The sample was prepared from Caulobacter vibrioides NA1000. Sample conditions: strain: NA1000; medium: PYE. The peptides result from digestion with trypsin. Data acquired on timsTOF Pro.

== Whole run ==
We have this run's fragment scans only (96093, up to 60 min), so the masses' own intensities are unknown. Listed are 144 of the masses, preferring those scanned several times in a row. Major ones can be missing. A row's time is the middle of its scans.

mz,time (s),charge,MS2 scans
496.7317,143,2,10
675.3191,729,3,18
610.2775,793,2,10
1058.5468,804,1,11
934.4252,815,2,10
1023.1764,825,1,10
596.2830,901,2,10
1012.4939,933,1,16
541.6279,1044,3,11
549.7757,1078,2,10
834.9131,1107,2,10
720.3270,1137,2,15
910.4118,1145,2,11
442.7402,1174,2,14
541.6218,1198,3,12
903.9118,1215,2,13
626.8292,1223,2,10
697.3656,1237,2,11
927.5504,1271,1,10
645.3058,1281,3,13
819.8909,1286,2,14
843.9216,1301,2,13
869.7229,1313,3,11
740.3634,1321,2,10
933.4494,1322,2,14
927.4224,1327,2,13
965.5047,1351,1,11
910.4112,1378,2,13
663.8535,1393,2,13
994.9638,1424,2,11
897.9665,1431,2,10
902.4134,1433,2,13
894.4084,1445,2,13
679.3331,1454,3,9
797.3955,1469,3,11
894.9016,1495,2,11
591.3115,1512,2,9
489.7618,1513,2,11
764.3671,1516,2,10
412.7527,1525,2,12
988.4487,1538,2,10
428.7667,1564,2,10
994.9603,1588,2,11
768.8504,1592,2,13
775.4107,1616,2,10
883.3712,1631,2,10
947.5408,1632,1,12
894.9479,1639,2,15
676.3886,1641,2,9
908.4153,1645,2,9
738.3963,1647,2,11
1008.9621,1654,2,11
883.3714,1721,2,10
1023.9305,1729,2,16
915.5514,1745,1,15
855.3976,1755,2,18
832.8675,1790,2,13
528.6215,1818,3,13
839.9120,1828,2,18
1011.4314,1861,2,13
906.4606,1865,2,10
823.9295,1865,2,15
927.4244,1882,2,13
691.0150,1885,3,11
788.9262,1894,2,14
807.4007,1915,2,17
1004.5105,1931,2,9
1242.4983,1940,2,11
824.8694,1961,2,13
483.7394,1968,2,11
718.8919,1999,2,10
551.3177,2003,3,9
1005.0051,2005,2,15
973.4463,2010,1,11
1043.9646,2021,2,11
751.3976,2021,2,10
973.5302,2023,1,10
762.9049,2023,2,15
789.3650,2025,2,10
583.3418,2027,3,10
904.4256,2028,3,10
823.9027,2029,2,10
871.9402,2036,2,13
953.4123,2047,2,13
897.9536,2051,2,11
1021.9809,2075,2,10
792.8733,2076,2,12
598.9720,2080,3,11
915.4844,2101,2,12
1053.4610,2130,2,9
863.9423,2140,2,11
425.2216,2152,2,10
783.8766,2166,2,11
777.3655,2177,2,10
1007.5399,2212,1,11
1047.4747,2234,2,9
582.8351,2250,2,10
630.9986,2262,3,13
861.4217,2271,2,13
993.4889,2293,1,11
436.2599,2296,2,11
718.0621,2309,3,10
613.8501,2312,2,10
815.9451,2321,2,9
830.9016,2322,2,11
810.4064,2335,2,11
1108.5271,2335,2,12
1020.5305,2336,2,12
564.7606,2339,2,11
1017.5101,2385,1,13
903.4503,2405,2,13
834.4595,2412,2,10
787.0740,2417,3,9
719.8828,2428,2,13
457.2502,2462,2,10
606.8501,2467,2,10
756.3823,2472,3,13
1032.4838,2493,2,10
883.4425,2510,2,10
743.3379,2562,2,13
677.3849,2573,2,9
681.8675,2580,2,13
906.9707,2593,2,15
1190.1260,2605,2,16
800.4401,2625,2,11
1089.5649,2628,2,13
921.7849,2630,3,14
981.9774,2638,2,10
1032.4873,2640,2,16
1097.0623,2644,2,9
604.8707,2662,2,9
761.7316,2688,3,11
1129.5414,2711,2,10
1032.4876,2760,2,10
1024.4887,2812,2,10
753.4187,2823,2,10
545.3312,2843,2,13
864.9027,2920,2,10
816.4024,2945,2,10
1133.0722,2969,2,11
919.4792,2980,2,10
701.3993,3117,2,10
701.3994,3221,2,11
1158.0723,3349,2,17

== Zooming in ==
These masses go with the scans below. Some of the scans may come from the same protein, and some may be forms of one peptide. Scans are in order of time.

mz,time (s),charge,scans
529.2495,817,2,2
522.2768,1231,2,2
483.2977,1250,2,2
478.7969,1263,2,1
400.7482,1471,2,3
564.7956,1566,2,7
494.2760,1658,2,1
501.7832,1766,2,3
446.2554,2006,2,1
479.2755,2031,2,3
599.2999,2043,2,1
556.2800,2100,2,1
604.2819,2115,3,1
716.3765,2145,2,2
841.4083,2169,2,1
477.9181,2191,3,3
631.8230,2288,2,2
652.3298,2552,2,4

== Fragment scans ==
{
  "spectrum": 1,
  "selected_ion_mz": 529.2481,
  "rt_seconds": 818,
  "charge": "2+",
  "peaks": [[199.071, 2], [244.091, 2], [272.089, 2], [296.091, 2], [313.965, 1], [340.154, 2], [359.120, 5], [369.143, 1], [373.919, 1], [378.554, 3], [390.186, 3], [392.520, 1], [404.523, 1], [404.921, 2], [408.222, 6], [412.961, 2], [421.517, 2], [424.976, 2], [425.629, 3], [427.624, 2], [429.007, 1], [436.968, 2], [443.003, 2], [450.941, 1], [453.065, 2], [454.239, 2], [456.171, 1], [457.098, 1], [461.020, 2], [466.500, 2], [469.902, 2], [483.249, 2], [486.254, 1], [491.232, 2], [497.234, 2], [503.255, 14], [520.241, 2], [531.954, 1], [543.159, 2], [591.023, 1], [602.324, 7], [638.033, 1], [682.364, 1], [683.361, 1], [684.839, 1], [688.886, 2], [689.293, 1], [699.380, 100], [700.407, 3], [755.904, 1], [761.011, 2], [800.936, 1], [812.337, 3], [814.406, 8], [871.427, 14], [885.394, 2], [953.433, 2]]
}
Peptide call: DAGDPVEQAR [0.99]
Explained peaks: {"b3": 244.091, "b4": 359.120, "b5": 456.171, "y4": 503.255, "precursor-H2O(2+)": 520.241, "y5": 602.324, "y6-NH3": 682.364, "y6": 699.380, "b8": 812.337, "y7": 814.406, "y8": 871.427}

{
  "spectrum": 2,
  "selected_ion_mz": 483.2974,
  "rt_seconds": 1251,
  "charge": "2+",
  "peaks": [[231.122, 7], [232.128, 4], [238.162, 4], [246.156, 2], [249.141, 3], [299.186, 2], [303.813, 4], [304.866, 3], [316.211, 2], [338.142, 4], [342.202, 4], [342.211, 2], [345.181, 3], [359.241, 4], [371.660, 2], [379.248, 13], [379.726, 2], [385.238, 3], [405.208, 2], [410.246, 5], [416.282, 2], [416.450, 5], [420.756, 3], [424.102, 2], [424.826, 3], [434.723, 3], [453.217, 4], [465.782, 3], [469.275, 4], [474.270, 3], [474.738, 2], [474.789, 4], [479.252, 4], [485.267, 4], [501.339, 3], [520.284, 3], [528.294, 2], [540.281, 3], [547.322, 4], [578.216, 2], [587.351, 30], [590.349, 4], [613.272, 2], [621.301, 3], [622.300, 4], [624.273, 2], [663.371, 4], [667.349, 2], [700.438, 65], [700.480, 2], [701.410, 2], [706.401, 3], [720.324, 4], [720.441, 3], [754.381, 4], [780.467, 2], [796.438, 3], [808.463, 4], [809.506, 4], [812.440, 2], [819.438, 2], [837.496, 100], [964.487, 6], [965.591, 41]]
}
Peptide call: KHLLDLAR [0.99]
Explained peaks: {"y2": 246.156, "int. LLD": 342.202, "y3-NH3": 342.211, "y3": 359.241, "b3": 379.248, "y7-H2O(2+)": 410.246, "y4": 474.270, "precursor-NH3(2+)": 474.789, "y5": 587.351, "y6": 700.438, "b6": 720.441, "y7": 837.496, "precursor": 965.591}

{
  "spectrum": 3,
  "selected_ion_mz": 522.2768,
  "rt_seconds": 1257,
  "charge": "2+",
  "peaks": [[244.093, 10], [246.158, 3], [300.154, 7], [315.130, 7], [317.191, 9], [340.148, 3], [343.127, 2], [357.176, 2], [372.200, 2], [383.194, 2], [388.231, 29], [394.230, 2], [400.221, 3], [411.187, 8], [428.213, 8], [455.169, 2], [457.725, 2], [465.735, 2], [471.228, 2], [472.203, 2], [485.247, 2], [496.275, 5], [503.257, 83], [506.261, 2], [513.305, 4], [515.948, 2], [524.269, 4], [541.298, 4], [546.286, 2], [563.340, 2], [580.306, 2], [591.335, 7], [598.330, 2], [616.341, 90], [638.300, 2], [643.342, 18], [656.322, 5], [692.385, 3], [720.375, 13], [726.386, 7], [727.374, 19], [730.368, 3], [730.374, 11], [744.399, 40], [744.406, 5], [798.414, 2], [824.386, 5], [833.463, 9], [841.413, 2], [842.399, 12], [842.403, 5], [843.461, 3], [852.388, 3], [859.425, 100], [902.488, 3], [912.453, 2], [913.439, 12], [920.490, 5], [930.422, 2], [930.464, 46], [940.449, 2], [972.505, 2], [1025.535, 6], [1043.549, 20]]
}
Peptide call: LADQLDAAAR [0.99]
Explained peaks: {"int. DQ": 244.093, "y2": 246.158, "b3": 300.154, "int. ADQ": 315.130, "y3": 317.191, "int. DQL": 357.176, "y4": 388.231, "a4": 400.221, "b4-NH3": 411.187, "b4": 428.213, "y9(2+)": 465.735, "int. DQLD": 472.203, "y5-H2O": 485.247, "y5": 503.257, "a5": 513.305, "b5-NH3": 524.269, "b5": 541.298, "y6-H2O": 598.330, "y6": 616.341, "b6": 656.322, "y7-H2O": 726.386, "y7": 744.399, "y8-H2O": 841.413, "y8-NH3": 842.399, "y8": 859.425, "y9-H2O": 912.453, "y9-NH3": 913.439, "y9": 930.464, "precursor": 1043.549}
Likely also present: LSRPHELSPELER (3+, m/z 521.61): y4 546.286, b5 591.335, y5 643.342, b6 720.375, y6 730.374, b7 833.463, y7 843.461, b8 920.490, y8 972.505

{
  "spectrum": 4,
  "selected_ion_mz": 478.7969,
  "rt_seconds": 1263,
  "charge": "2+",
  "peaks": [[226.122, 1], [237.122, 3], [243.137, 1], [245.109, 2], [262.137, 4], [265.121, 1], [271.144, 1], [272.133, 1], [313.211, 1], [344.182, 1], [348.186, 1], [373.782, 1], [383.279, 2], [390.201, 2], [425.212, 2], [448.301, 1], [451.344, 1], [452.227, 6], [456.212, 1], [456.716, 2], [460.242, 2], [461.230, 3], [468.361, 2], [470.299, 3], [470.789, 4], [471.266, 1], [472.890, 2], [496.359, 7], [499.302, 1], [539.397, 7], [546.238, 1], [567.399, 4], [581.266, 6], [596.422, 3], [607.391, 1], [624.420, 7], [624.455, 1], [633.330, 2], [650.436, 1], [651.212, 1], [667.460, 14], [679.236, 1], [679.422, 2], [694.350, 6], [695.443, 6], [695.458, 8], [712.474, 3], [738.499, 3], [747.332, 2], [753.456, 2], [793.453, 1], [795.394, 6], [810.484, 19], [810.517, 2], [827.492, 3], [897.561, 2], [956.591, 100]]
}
Peptide call: RLLLAGADK [0.99]
Explained peaks: {"y2-NH3": 245.109, "y2": 262.137, "b3": 383.279, "y4": 390.201, "y5": 461.230, "b4": 496.359, "b5": 567.399, "a6": 596.422, "b6-NH3": 607.391, "b6": 624.420, "a7": 667.460, "b7": 695.458, "b8-NH3": 793.453, "b8": 810.484, "precursor": 956.591}

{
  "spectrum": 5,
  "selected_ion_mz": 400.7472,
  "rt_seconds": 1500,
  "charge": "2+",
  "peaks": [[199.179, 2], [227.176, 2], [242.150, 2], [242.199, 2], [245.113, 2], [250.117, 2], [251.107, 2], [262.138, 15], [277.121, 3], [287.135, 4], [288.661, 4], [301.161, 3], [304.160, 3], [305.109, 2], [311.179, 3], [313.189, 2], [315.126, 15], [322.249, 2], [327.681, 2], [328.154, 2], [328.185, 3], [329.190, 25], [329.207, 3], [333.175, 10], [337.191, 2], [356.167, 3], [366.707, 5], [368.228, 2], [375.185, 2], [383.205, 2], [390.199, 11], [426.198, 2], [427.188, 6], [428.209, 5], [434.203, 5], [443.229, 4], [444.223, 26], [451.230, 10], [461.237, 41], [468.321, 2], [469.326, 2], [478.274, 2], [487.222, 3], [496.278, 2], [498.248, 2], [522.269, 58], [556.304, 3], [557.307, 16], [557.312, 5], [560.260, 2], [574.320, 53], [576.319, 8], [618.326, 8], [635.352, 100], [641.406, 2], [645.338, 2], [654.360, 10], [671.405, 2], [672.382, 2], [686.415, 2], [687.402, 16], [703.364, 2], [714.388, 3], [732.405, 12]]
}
Against scan 4, the neutral mass is about 156.10 Da lighter. Shared peaks include scan 4's y2, y4 and y5. Moved by the same mass: that scan's b3 to 227.176 (b2 here), b6 to 468.321 (b5 here).
Peptide call: LLLAGADK [0.99]
Explained peaks: {"a2": 199.179, "b2": 227.176, "int. LAG": 242.150, "y2-NH3": 245.113, "y2": 262.138, "int. LAGA": 313.189, "b3-H2O": 322.249, "y3": 333.175, "y4": 390.199, "y5-H2O": 443.229, "y5": 461.237, "b5": 468.321, "y6-H2O": 556.304, "y6": 574.320, "y7": 687.402}

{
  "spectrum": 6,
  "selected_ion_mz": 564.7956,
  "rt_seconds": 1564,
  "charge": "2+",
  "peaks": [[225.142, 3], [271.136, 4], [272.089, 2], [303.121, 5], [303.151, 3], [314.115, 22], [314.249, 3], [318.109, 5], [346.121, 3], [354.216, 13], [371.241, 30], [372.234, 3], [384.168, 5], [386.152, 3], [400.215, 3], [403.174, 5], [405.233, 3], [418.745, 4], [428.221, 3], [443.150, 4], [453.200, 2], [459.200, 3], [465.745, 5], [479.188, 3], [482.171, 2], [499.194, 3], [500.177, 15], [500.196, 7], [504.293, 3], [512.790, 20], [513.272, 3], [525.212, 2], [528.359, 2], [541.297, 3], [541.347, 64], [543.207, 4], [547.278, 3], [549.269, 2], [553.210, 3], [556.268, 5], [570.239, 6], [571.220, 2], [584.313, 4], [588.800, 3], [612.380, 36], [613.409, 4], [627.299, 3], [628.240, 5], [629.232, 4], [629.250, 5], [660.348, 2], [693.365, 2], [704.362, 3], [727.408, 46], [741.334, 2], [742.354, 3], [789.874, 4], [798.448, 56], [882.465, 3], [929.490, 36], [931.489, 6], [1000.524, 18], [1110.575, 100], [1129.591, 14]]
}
Peptide call: QAMADAGIPVR [0.99]
Explained peaks: {"a3": 303.151, "b3-NH3": 314.115, "y3-NH3": 354.216, "y3": 371.241, "b4-H2O": 384.168, "b5-H2O": 499.194, "b5-NH3": 500.177, "y5": 541.347, "b6-H2O": 570.239, "b6-NH3": 571.220, "y6": 612.380, "b7-NH3": 628.240, "y7": 727.408, "y8": 798.448, "y9": 929.490, "y10": 1000.524}

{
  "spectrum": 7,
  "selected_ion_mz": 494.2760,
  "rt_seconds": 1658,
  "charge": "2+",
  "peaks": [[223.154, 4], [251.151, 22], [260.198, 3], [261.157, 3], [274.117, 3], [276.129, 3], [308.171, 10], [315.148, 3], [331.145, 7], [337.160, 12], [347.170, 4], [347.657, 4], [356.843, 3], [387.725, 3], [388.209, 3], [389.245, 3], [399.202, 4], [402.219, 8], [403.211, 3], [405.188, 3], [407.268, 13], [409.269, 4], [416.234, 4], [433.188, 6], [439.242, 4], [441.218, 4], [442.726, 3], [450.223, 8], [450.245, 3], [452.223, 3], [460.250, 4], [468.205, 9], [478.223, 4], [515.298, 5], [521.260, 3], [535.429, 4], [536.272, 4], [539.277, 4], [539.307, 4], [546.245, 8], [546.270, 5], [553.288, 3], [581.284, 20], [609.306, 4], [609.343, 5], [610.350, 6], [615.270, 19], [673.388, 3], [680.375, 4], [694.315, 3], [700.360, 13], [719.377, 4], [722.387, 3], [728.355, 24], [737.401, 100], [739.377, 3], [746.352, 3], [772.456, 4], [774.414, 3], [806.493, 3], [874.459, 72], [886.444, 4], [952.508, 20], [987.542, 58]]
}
Peptide call: LHGAAMFLK [0.99]
Explained peaks: {"a2": 223.154, "b2": 251.151, "y2": 260.198, "int. FL": 261.157, "b3": 308.171, "int. GAAM": 331.145, "int. HGAA": 337.160, "y3": 407.268, "b5": 450.245, "a6": 553.288, "b6": 581.284, "y5": 609.343, "y6": 680.375, "a7": 700.360, "b7": 728.355, "y7": 737.401, "y8": 874.459, "precursor": 987.542}

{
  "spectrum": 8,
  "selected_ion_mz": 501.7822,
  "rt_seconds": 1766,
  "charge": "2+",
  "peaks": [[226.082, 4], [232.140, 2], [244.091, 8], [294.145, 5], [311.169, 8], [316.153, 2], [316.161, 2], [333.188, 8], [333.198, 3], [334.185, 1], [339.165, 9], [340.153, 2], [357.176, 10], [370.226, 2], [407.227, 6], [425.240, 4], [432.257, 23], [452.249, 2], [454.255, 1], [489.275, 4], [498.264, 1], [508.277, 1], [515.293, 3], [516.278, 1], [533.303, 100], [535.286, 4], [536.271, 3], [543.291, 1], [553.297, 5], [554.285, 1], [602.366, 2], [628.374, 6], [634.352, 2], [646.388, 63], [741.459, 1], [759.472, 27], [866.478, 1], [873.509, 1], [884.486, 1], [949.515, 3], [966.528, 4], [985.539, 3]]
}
Peptide call: ENLLTVTGR [0.99]
Explained peaks: {"b2-H2O": 226.082, "y2": 232.140, "b2": 244.091, "y3-NH3": 316.161, "y3": 333.188, "b3-H2O": 339.165, "b3-NH3": 340.153, "b3": 357.176, "y4": 432.257, "b4-H2O": 452.249, "y5-H2O": 515.293, "y5-NH3": 516.278, "y5": 533.303, "b5-H2O": 553.297, "b5-NH3": 554.285, "y6-H2O": 628.374, "y6": 646.388, "y7-H2O": 741.459, "y7": 759.472, "y8": 873.509}

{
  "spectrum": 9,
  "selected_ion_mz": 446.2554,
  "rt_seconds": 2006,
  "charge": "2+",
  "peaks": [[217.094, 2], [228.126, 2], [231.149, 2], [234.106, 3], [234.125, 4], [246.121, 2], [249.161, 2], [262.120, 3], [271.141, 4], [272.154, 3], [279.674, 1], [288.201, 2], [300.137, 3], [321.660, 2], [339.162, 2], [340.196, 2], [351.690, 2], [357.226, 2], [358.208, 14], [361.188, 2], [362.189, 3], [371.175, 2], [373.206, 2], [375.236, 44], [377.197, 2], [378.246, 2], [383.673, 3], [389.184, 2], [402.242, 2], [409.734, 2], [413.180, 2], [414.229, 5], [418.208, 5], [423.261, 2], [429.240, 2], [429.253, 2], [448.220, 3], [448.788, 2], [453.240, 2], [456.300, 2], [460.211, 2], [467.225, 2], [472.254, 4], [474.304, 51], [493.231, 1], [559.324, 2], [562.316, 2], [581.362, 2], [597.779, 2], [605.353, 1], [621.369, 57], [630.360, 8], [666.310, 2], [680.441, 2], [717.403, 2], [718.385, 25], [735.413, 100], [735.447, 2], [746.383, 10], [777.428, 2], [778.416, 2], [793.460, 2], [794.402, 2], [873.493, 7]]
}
Peptide call: GVNFVSLR [0.99]
Explained peaks: {"int. NF-CO": 234.125, "int. NF": 262.120, "b3": 271.141, "y2": 288.201, "y3-H2O": 357.226, "y3-NH3": 358.208, "int. VNF": 361.188, "y3": 375.236, "b4": 418.208, "int. NFVS": 448.220, "y4-H2O": 456.300, "y4": 474.304, "y5": 621.369, "b7": 717.403, "y6-NH3": 718.385, "y6": 735.413}

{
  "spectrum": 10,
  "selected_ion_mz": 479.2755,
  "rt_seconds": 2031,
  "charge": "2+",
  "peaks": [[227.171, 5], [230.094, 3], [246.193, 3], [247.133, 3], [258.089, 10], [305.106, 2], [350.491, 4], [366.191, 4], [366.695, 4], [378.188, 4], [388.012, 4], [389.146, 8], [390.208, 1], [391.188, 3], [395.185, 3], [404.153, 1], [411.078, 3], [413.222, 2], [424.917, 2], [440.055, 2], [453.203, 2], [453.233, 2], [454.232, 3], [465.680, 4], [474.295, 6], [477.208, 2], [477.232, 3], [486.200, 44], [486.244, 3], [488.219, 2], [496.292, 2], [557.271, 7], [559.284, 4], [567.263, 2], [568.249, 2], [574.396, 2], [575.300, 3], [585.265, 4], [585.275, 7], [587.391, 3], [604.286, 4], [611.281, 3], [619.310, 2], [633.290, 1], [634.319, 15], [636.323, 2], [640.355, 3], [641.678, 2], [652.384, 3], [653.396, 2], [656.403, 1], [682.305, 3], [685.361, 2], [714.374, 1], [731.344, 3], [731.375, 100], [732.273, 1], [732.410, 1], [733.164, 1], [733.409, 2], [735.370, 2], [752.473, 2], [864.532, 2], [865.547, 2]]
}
Peptide call: IIPC(+57.02)LDVK [0.90]
Explained peaks: {"y6(2+)": 366.191, "int. C(+57.02)LD": 389.146, "y4": 474.295, "int. PC(+57.02)LD": 486.200, "int. C(+57.02)LDV": 488.219, "y5": 634.319, "y6": 731.375}

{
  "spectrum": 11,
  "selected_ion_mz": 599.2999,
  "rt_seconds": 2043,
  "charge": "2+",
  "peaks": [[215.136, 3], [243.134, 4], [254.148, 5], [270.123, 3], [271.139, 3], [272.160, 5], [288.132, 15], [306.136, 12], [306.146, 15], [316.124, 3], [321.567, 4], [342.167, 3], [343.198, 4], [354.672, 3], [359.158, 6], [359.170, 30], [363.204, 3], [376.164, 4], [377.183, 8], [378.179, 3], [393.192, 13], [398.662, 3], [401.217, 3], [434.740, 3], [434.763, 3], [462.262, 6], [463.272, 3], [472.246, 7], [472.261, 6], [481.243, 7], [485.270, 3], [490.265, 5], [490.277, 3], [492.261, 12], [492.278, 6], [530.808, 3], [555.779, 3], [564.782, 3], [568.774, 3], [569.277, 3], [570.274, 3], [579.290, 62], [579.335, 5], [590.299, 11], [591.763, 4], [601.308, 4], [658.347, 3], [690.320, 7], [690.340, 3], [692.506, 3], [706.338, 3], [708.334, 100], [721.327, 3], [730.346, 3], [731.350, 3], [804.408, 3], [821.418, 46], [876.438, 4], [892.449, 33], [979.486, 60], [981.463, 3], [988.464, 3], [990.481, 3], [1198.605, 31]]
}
Peptide call: AFSAIESVSMR [0.99]
Explained peaks: {"int. IE": 243.134, "int. SAI-H2O": 254.148, "int. SAI": 272.160, "b3-H2O": 288.132, "b3": 306.146, "y6(2+)": 354.672, "b4-H2O": 359.170, "y3-NH3": 376.164, "b4": 377.183, "y3": 393.192, "b5-H2O": 472.261, "y9-H2O(2+)": 481.243, "b5": 490.265, "y4": 492.261, "y5": 579.290, "precursor-H2O(2+)": 590.299, "b6-H2O": 601.308, "y6-H2O": 690.320, "b7": 706.338, "y6": 708.334, "y7": 821.418, "b9": 892.449, "y9": 979.486}

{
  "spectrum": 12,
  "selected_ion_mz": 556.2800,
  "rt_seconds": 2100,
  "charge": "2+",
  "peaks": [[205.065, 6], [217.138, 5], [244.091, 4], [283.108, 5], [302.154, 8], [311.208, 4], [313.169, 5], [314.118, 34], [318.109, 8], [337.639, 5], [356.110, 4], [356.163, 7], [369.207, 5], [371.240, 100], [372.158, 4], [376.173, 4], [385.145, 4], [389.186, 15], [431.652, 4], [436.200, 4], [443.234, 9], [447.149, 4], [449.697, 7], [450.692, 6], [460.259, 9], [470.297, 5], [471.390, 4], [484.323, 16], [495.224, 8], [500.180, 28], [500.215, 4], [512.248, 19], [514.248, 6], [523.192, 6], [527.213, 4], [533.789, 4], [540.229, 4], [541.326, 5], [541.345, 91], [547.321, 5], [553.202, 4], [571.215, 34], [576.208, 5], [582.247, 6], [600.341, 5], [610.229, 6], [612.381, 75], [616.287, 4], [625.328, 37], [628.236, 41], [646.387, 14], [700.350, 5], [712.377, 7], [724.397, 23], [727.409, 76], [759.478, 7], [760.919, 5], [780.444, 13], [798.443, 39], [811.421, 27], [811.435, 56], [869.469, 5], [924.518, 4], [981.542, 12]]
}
Against scan 6, the neutral mass is about 17.03 Da lighter. The peaks in common include scan 6's y3, y5, y6, y7 and y8.
Peptide call: (-17.03)-QAMADAGIPVR [0.99]
Explained peaks: {"int. DAG": 244.091, "b3": 314.118, "int. MAD": 318.109, "y3": 371.240, "y4": 484.323, "b5": 500.180, "y5": 541.345, "b6-H2O": 553.202, "b6": 571.215, "b7-H2O": 610.229, "y6": 612.381, "b7": 628.236, "y7": 727.409, "y8": 798.443}

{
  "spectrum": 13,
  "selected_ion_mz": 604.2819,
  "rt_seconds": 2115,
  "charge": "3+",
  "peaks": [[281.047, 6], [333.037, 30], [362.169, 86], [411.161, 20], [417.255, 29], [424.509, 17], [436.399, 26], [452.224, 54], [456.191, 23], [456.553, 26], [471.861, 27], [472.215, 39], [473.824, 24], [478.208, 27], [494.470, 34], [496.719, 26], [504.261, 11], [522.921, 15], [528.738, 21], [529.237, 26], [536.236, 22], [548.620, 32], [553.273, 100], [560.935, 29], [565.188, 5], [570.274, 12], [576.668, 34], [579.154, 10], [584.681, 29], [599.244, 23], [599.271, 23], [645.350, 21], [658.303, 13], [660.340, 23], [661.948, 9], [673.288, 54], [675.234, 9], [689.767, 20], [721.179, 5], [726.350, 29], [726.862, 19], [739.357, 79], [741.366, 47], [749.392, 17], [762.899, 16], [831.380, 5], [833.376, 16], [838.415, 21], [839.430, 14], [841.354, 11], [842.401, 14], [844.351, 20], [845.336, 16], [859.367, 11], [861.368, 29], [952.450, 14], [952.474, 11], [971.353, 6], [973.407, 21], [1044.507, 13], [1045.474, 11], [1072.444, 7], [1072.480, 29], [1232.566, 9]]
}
Peptide call: AREDGSGWNVWTYGGR [0.99]
Explained peaks: {"y4": 452.224, "b4": 472.215, "b9-H2O(2+)": 478.208, "b5": 529.237, "y5": 553.273, "b6-NH3": 599.244, "b7": 673.288, "y6": 739.357, "a8": 831.380, "y7": 838.415, "b8-H2O": 841.354, "b8": 859.367, "y8": 952.474, "b9": 973.407, "b10": 1072.480}

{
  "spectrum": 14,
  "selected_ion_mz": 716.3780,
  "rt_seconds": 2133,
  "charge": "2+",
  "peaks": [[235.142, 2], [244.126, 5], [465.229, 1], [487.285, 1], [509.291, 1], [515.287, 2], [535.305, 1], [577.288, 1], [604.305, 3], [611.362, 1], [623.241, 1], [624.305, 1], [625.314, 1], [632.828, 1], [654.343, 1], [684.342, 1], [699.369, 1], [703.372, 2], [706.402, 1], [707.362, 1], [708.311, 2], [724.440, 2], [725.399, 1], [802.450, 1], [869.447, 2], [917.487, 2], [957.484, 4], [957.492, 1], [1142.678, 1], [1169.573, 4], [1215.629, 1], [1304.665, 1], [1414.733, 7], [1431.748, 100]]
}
Peptide call: KDTGIDVVEWAAK [0.90]
Explained peaks: {"b2": 244.126, "b5": 515.287, "y5": 604.305, "y6": 703.372, "precursor-H2O(2+)": 707.362, "y7": 802.450, "y8": 917.487, "b9": 957.492, "precursor": 1431.748}

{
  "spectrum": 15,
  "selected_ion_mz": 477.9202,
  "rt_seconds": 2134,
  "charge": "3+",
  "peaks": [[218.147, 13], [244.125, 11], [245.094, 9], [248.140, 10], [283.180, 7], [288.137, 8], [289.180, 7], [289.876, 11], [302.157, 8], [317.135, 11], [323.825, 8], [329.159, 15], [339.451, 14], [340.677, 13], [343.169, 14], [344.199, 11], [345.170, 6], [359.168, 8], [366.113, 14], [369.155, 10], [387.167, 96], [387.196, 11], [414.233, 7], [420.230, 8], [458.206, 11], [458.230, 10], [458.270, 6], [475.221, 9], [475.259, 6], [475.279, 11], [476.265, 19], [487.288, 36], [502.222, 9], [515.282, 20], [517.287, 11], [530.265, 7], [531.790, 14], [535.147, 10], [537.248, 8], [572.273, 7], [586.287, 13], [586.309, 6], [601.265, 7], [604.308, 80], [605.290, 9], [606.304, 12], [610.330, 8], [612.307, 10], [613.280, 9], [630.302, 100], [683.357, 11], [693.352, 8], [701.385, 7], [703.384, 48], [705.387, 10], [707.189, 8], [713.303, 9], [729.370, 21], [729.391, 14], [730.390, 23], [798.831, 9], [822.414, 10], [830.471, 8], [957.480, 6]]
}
The same neutral mass as scan 14, in a different charge state and at about the same time. Shared peaks include scan 14's b2, b5, b9, y5 and y6.
Peptide call: KDTGIDVVEWAAK [0.99]
Explained peaks: {"y2": 218.147, "b2": 244.125, "y3": 289.180, "int. WAA": 329.159, "b3": 345.170, "y4-NH3": 458.230, "y4": 475.259, "b5": 515.282, "b10(2+)": 572.273, "y5-H2O": 586.309, "y5": 604.308, "b6-H2O": 612.307, "b6-NH3": 613.280, "b6": 630.302, "y6": 703.384, "b7": 729.370, "b9": 957.480}

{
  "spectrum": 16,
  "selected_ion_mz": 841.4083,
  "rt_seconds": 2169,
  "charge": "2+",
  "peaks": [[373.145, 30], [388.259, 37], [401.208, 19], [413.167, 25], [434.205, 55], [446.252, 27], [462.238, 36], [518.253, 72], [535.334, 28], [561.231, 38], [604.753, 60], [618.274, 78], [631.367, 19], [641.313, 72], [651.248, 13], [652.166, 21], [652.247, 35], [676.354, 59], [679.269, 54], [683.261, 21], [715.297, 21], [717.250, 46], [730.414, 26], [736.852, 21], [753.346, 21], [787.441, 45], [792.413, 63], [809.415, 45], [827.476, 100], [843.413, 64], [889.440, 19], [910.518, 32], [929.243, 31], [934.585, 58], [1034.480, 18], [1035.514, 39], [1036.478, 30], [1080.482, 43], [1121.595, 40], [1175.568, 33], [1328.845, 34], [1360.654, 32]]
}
Peptide call: TAEVC(+57.02)FM(+15.99)PVSVGGGVR [0.90]
Explained peaks: {"b4": 401.208, "b5": 561.231, "y7": 631.367, "y12(2+)": 641.313, "y8": 730.414, "precursor-CH4SO(2+)": 809.415, "y9": 827.476, "y10-CH4SO": 910.518, "y11": 1121.595}

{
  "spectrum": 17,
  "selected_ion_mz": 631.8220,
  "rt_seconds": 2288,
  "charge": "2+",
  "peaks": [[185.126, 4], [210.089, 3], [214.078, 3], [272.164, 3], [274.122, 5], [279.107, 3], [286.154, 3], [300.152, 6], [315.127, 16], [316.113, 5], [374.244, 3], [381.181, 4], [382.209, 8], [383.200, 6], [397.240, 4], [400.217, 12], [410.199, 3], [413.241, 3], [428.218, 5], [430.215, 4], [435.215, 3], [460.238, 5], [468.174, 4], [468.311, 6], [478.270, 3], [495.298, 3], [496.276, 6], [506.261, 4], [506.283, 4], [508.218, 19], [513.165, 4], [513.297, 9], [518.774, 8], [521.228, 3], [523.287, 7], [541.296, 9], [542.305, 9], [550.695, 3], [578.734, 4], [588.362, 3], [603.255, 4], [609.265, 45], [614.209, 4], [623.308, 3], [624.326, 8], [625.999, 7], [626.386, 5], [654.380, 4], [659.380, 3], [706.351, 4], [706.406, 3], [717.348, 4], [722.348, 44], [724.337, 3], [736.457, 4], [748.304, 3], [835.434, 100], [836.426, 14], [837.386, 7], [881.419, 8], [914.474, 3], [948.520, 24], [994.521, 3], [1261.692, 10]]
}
Peptide call: GAGEILLTSMDR [0.90]
Explained peaks: {"b4": 315.127, "a5": 400.217, "b5-H2O": 410.199, "int. GEIL": 413.241, "b5": 428.218, "y4": 508.218, "b6-H2O": 523.287, "b6": 541.296, "y5": 609.265, "precursor-NH3(2+)": 623.308, "a7": 626.386, "b7": 654.380, "y6": 722.348, "y7": 835.434, "y8": 948.520}

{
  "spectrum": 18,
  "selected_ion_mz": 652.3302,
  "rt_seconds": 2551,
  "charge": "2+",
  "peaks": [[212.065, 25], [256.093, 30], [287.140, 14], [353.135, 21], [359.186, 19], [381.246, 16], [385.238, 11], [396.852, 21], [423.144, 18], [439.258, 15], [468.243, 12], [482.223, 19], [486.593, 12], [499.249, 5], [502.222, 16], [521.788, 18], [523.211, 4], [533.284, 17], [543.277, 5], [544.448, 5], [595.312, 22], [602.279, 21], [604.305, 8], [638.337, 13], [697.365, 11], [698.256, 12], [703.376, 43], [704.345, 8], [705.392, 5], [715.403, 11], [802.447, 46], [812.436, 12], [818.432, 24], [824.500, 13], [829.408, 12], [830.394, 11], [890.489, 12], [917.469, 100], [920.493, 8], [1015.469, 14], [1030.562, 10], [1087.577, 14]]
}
Relative to scan 15, this peptide measures about 128.09 Da lighter. The peaks in common include scan 15's y5 and y6. Moved by the same mass: that scan's b6 to 502.222 (b5 here).
Peptide call: DTGIDVVEWAAK [0.99]
Explained peaks: {"b3-H2O": 256.093, "b5": 502.222, "y5": 604.305, "y6": 703.376, "y7": 802.447, "b8": 829.408, "y8": 917.469, "b9": 1015.469, "y9": 1030.562, "y10": 1087.577}

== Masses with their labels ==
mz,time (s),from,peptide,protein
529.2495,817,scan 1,DAGDPVEQAR,hisF
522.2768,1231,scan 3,LADQLDAAAR,Small heat shock protein (A0A0H3CAF1)
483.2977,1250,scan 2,KHLLDLAR,HipB-family transcriptional regulator (A0A0H3CBD7)
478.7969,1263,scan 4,RLLLAGADK,hisF
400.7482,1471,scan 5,LLLAGADK,hisF
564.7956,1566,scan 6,QAMADAGIPVR,hisF
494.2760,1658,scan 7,LHGAAMFLK,HipB-family transcriptional regulator (A0A0H3CBD7)
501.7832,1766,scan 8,ENLLTVTGR,Small heat shock protein (A0A0H3CAF1)
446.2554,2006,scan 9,GVNFVSLR,hisF
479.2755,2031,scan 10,IIPC(+57.02)LDVK,hisF
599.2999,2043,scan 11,AFSAIESVSMR,HipB-family transcriptional regulator (A0A0H3CBD7)
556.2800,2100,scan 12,(-17.03)-QAMADAGIPVR,hisF
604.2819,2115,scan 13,AREDGSGWNVWTYGGR,hisF
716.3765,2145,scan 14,KDTGIDVVEWAAK,hisF
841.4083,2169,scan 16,TAEVC(+57.02)FM(+15.99)PVSVGGGVR,hisF
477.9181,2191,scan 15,KDTGIDVVEWAAK,hisF
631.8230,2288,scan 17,GAGEILLTSMDR,hisF
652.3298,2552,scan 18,DTGIDVVEWAAK,hisF

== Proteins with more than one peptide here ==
- Scans 1, 4, 5, 6, 9, 10, 12, 13, 14, 15, 16, 17 and 18: 11 peptides of Imidazole glycerol phosphate synthase subunit HisF (hisF, B8GW15). These scans cover residues 6-13, 20-37, 69-84, 91-99, 133-161, 166-177 and 242-252 of its 260 residues.
- Scans 2, 7 and 11: 3 peptides of HipB-family transcriptional regulator (CCNA_02755, A0A0H3CBD7). These scans cover residues 58-66 and 108-126 of its 132 residues.
- Scans 3 and 8: 2 peptides of Small heat shock protein (CCNA_02341, A0A0H3CAF1). These scans cover residues 19-28 and 68-76 of its 152 residues.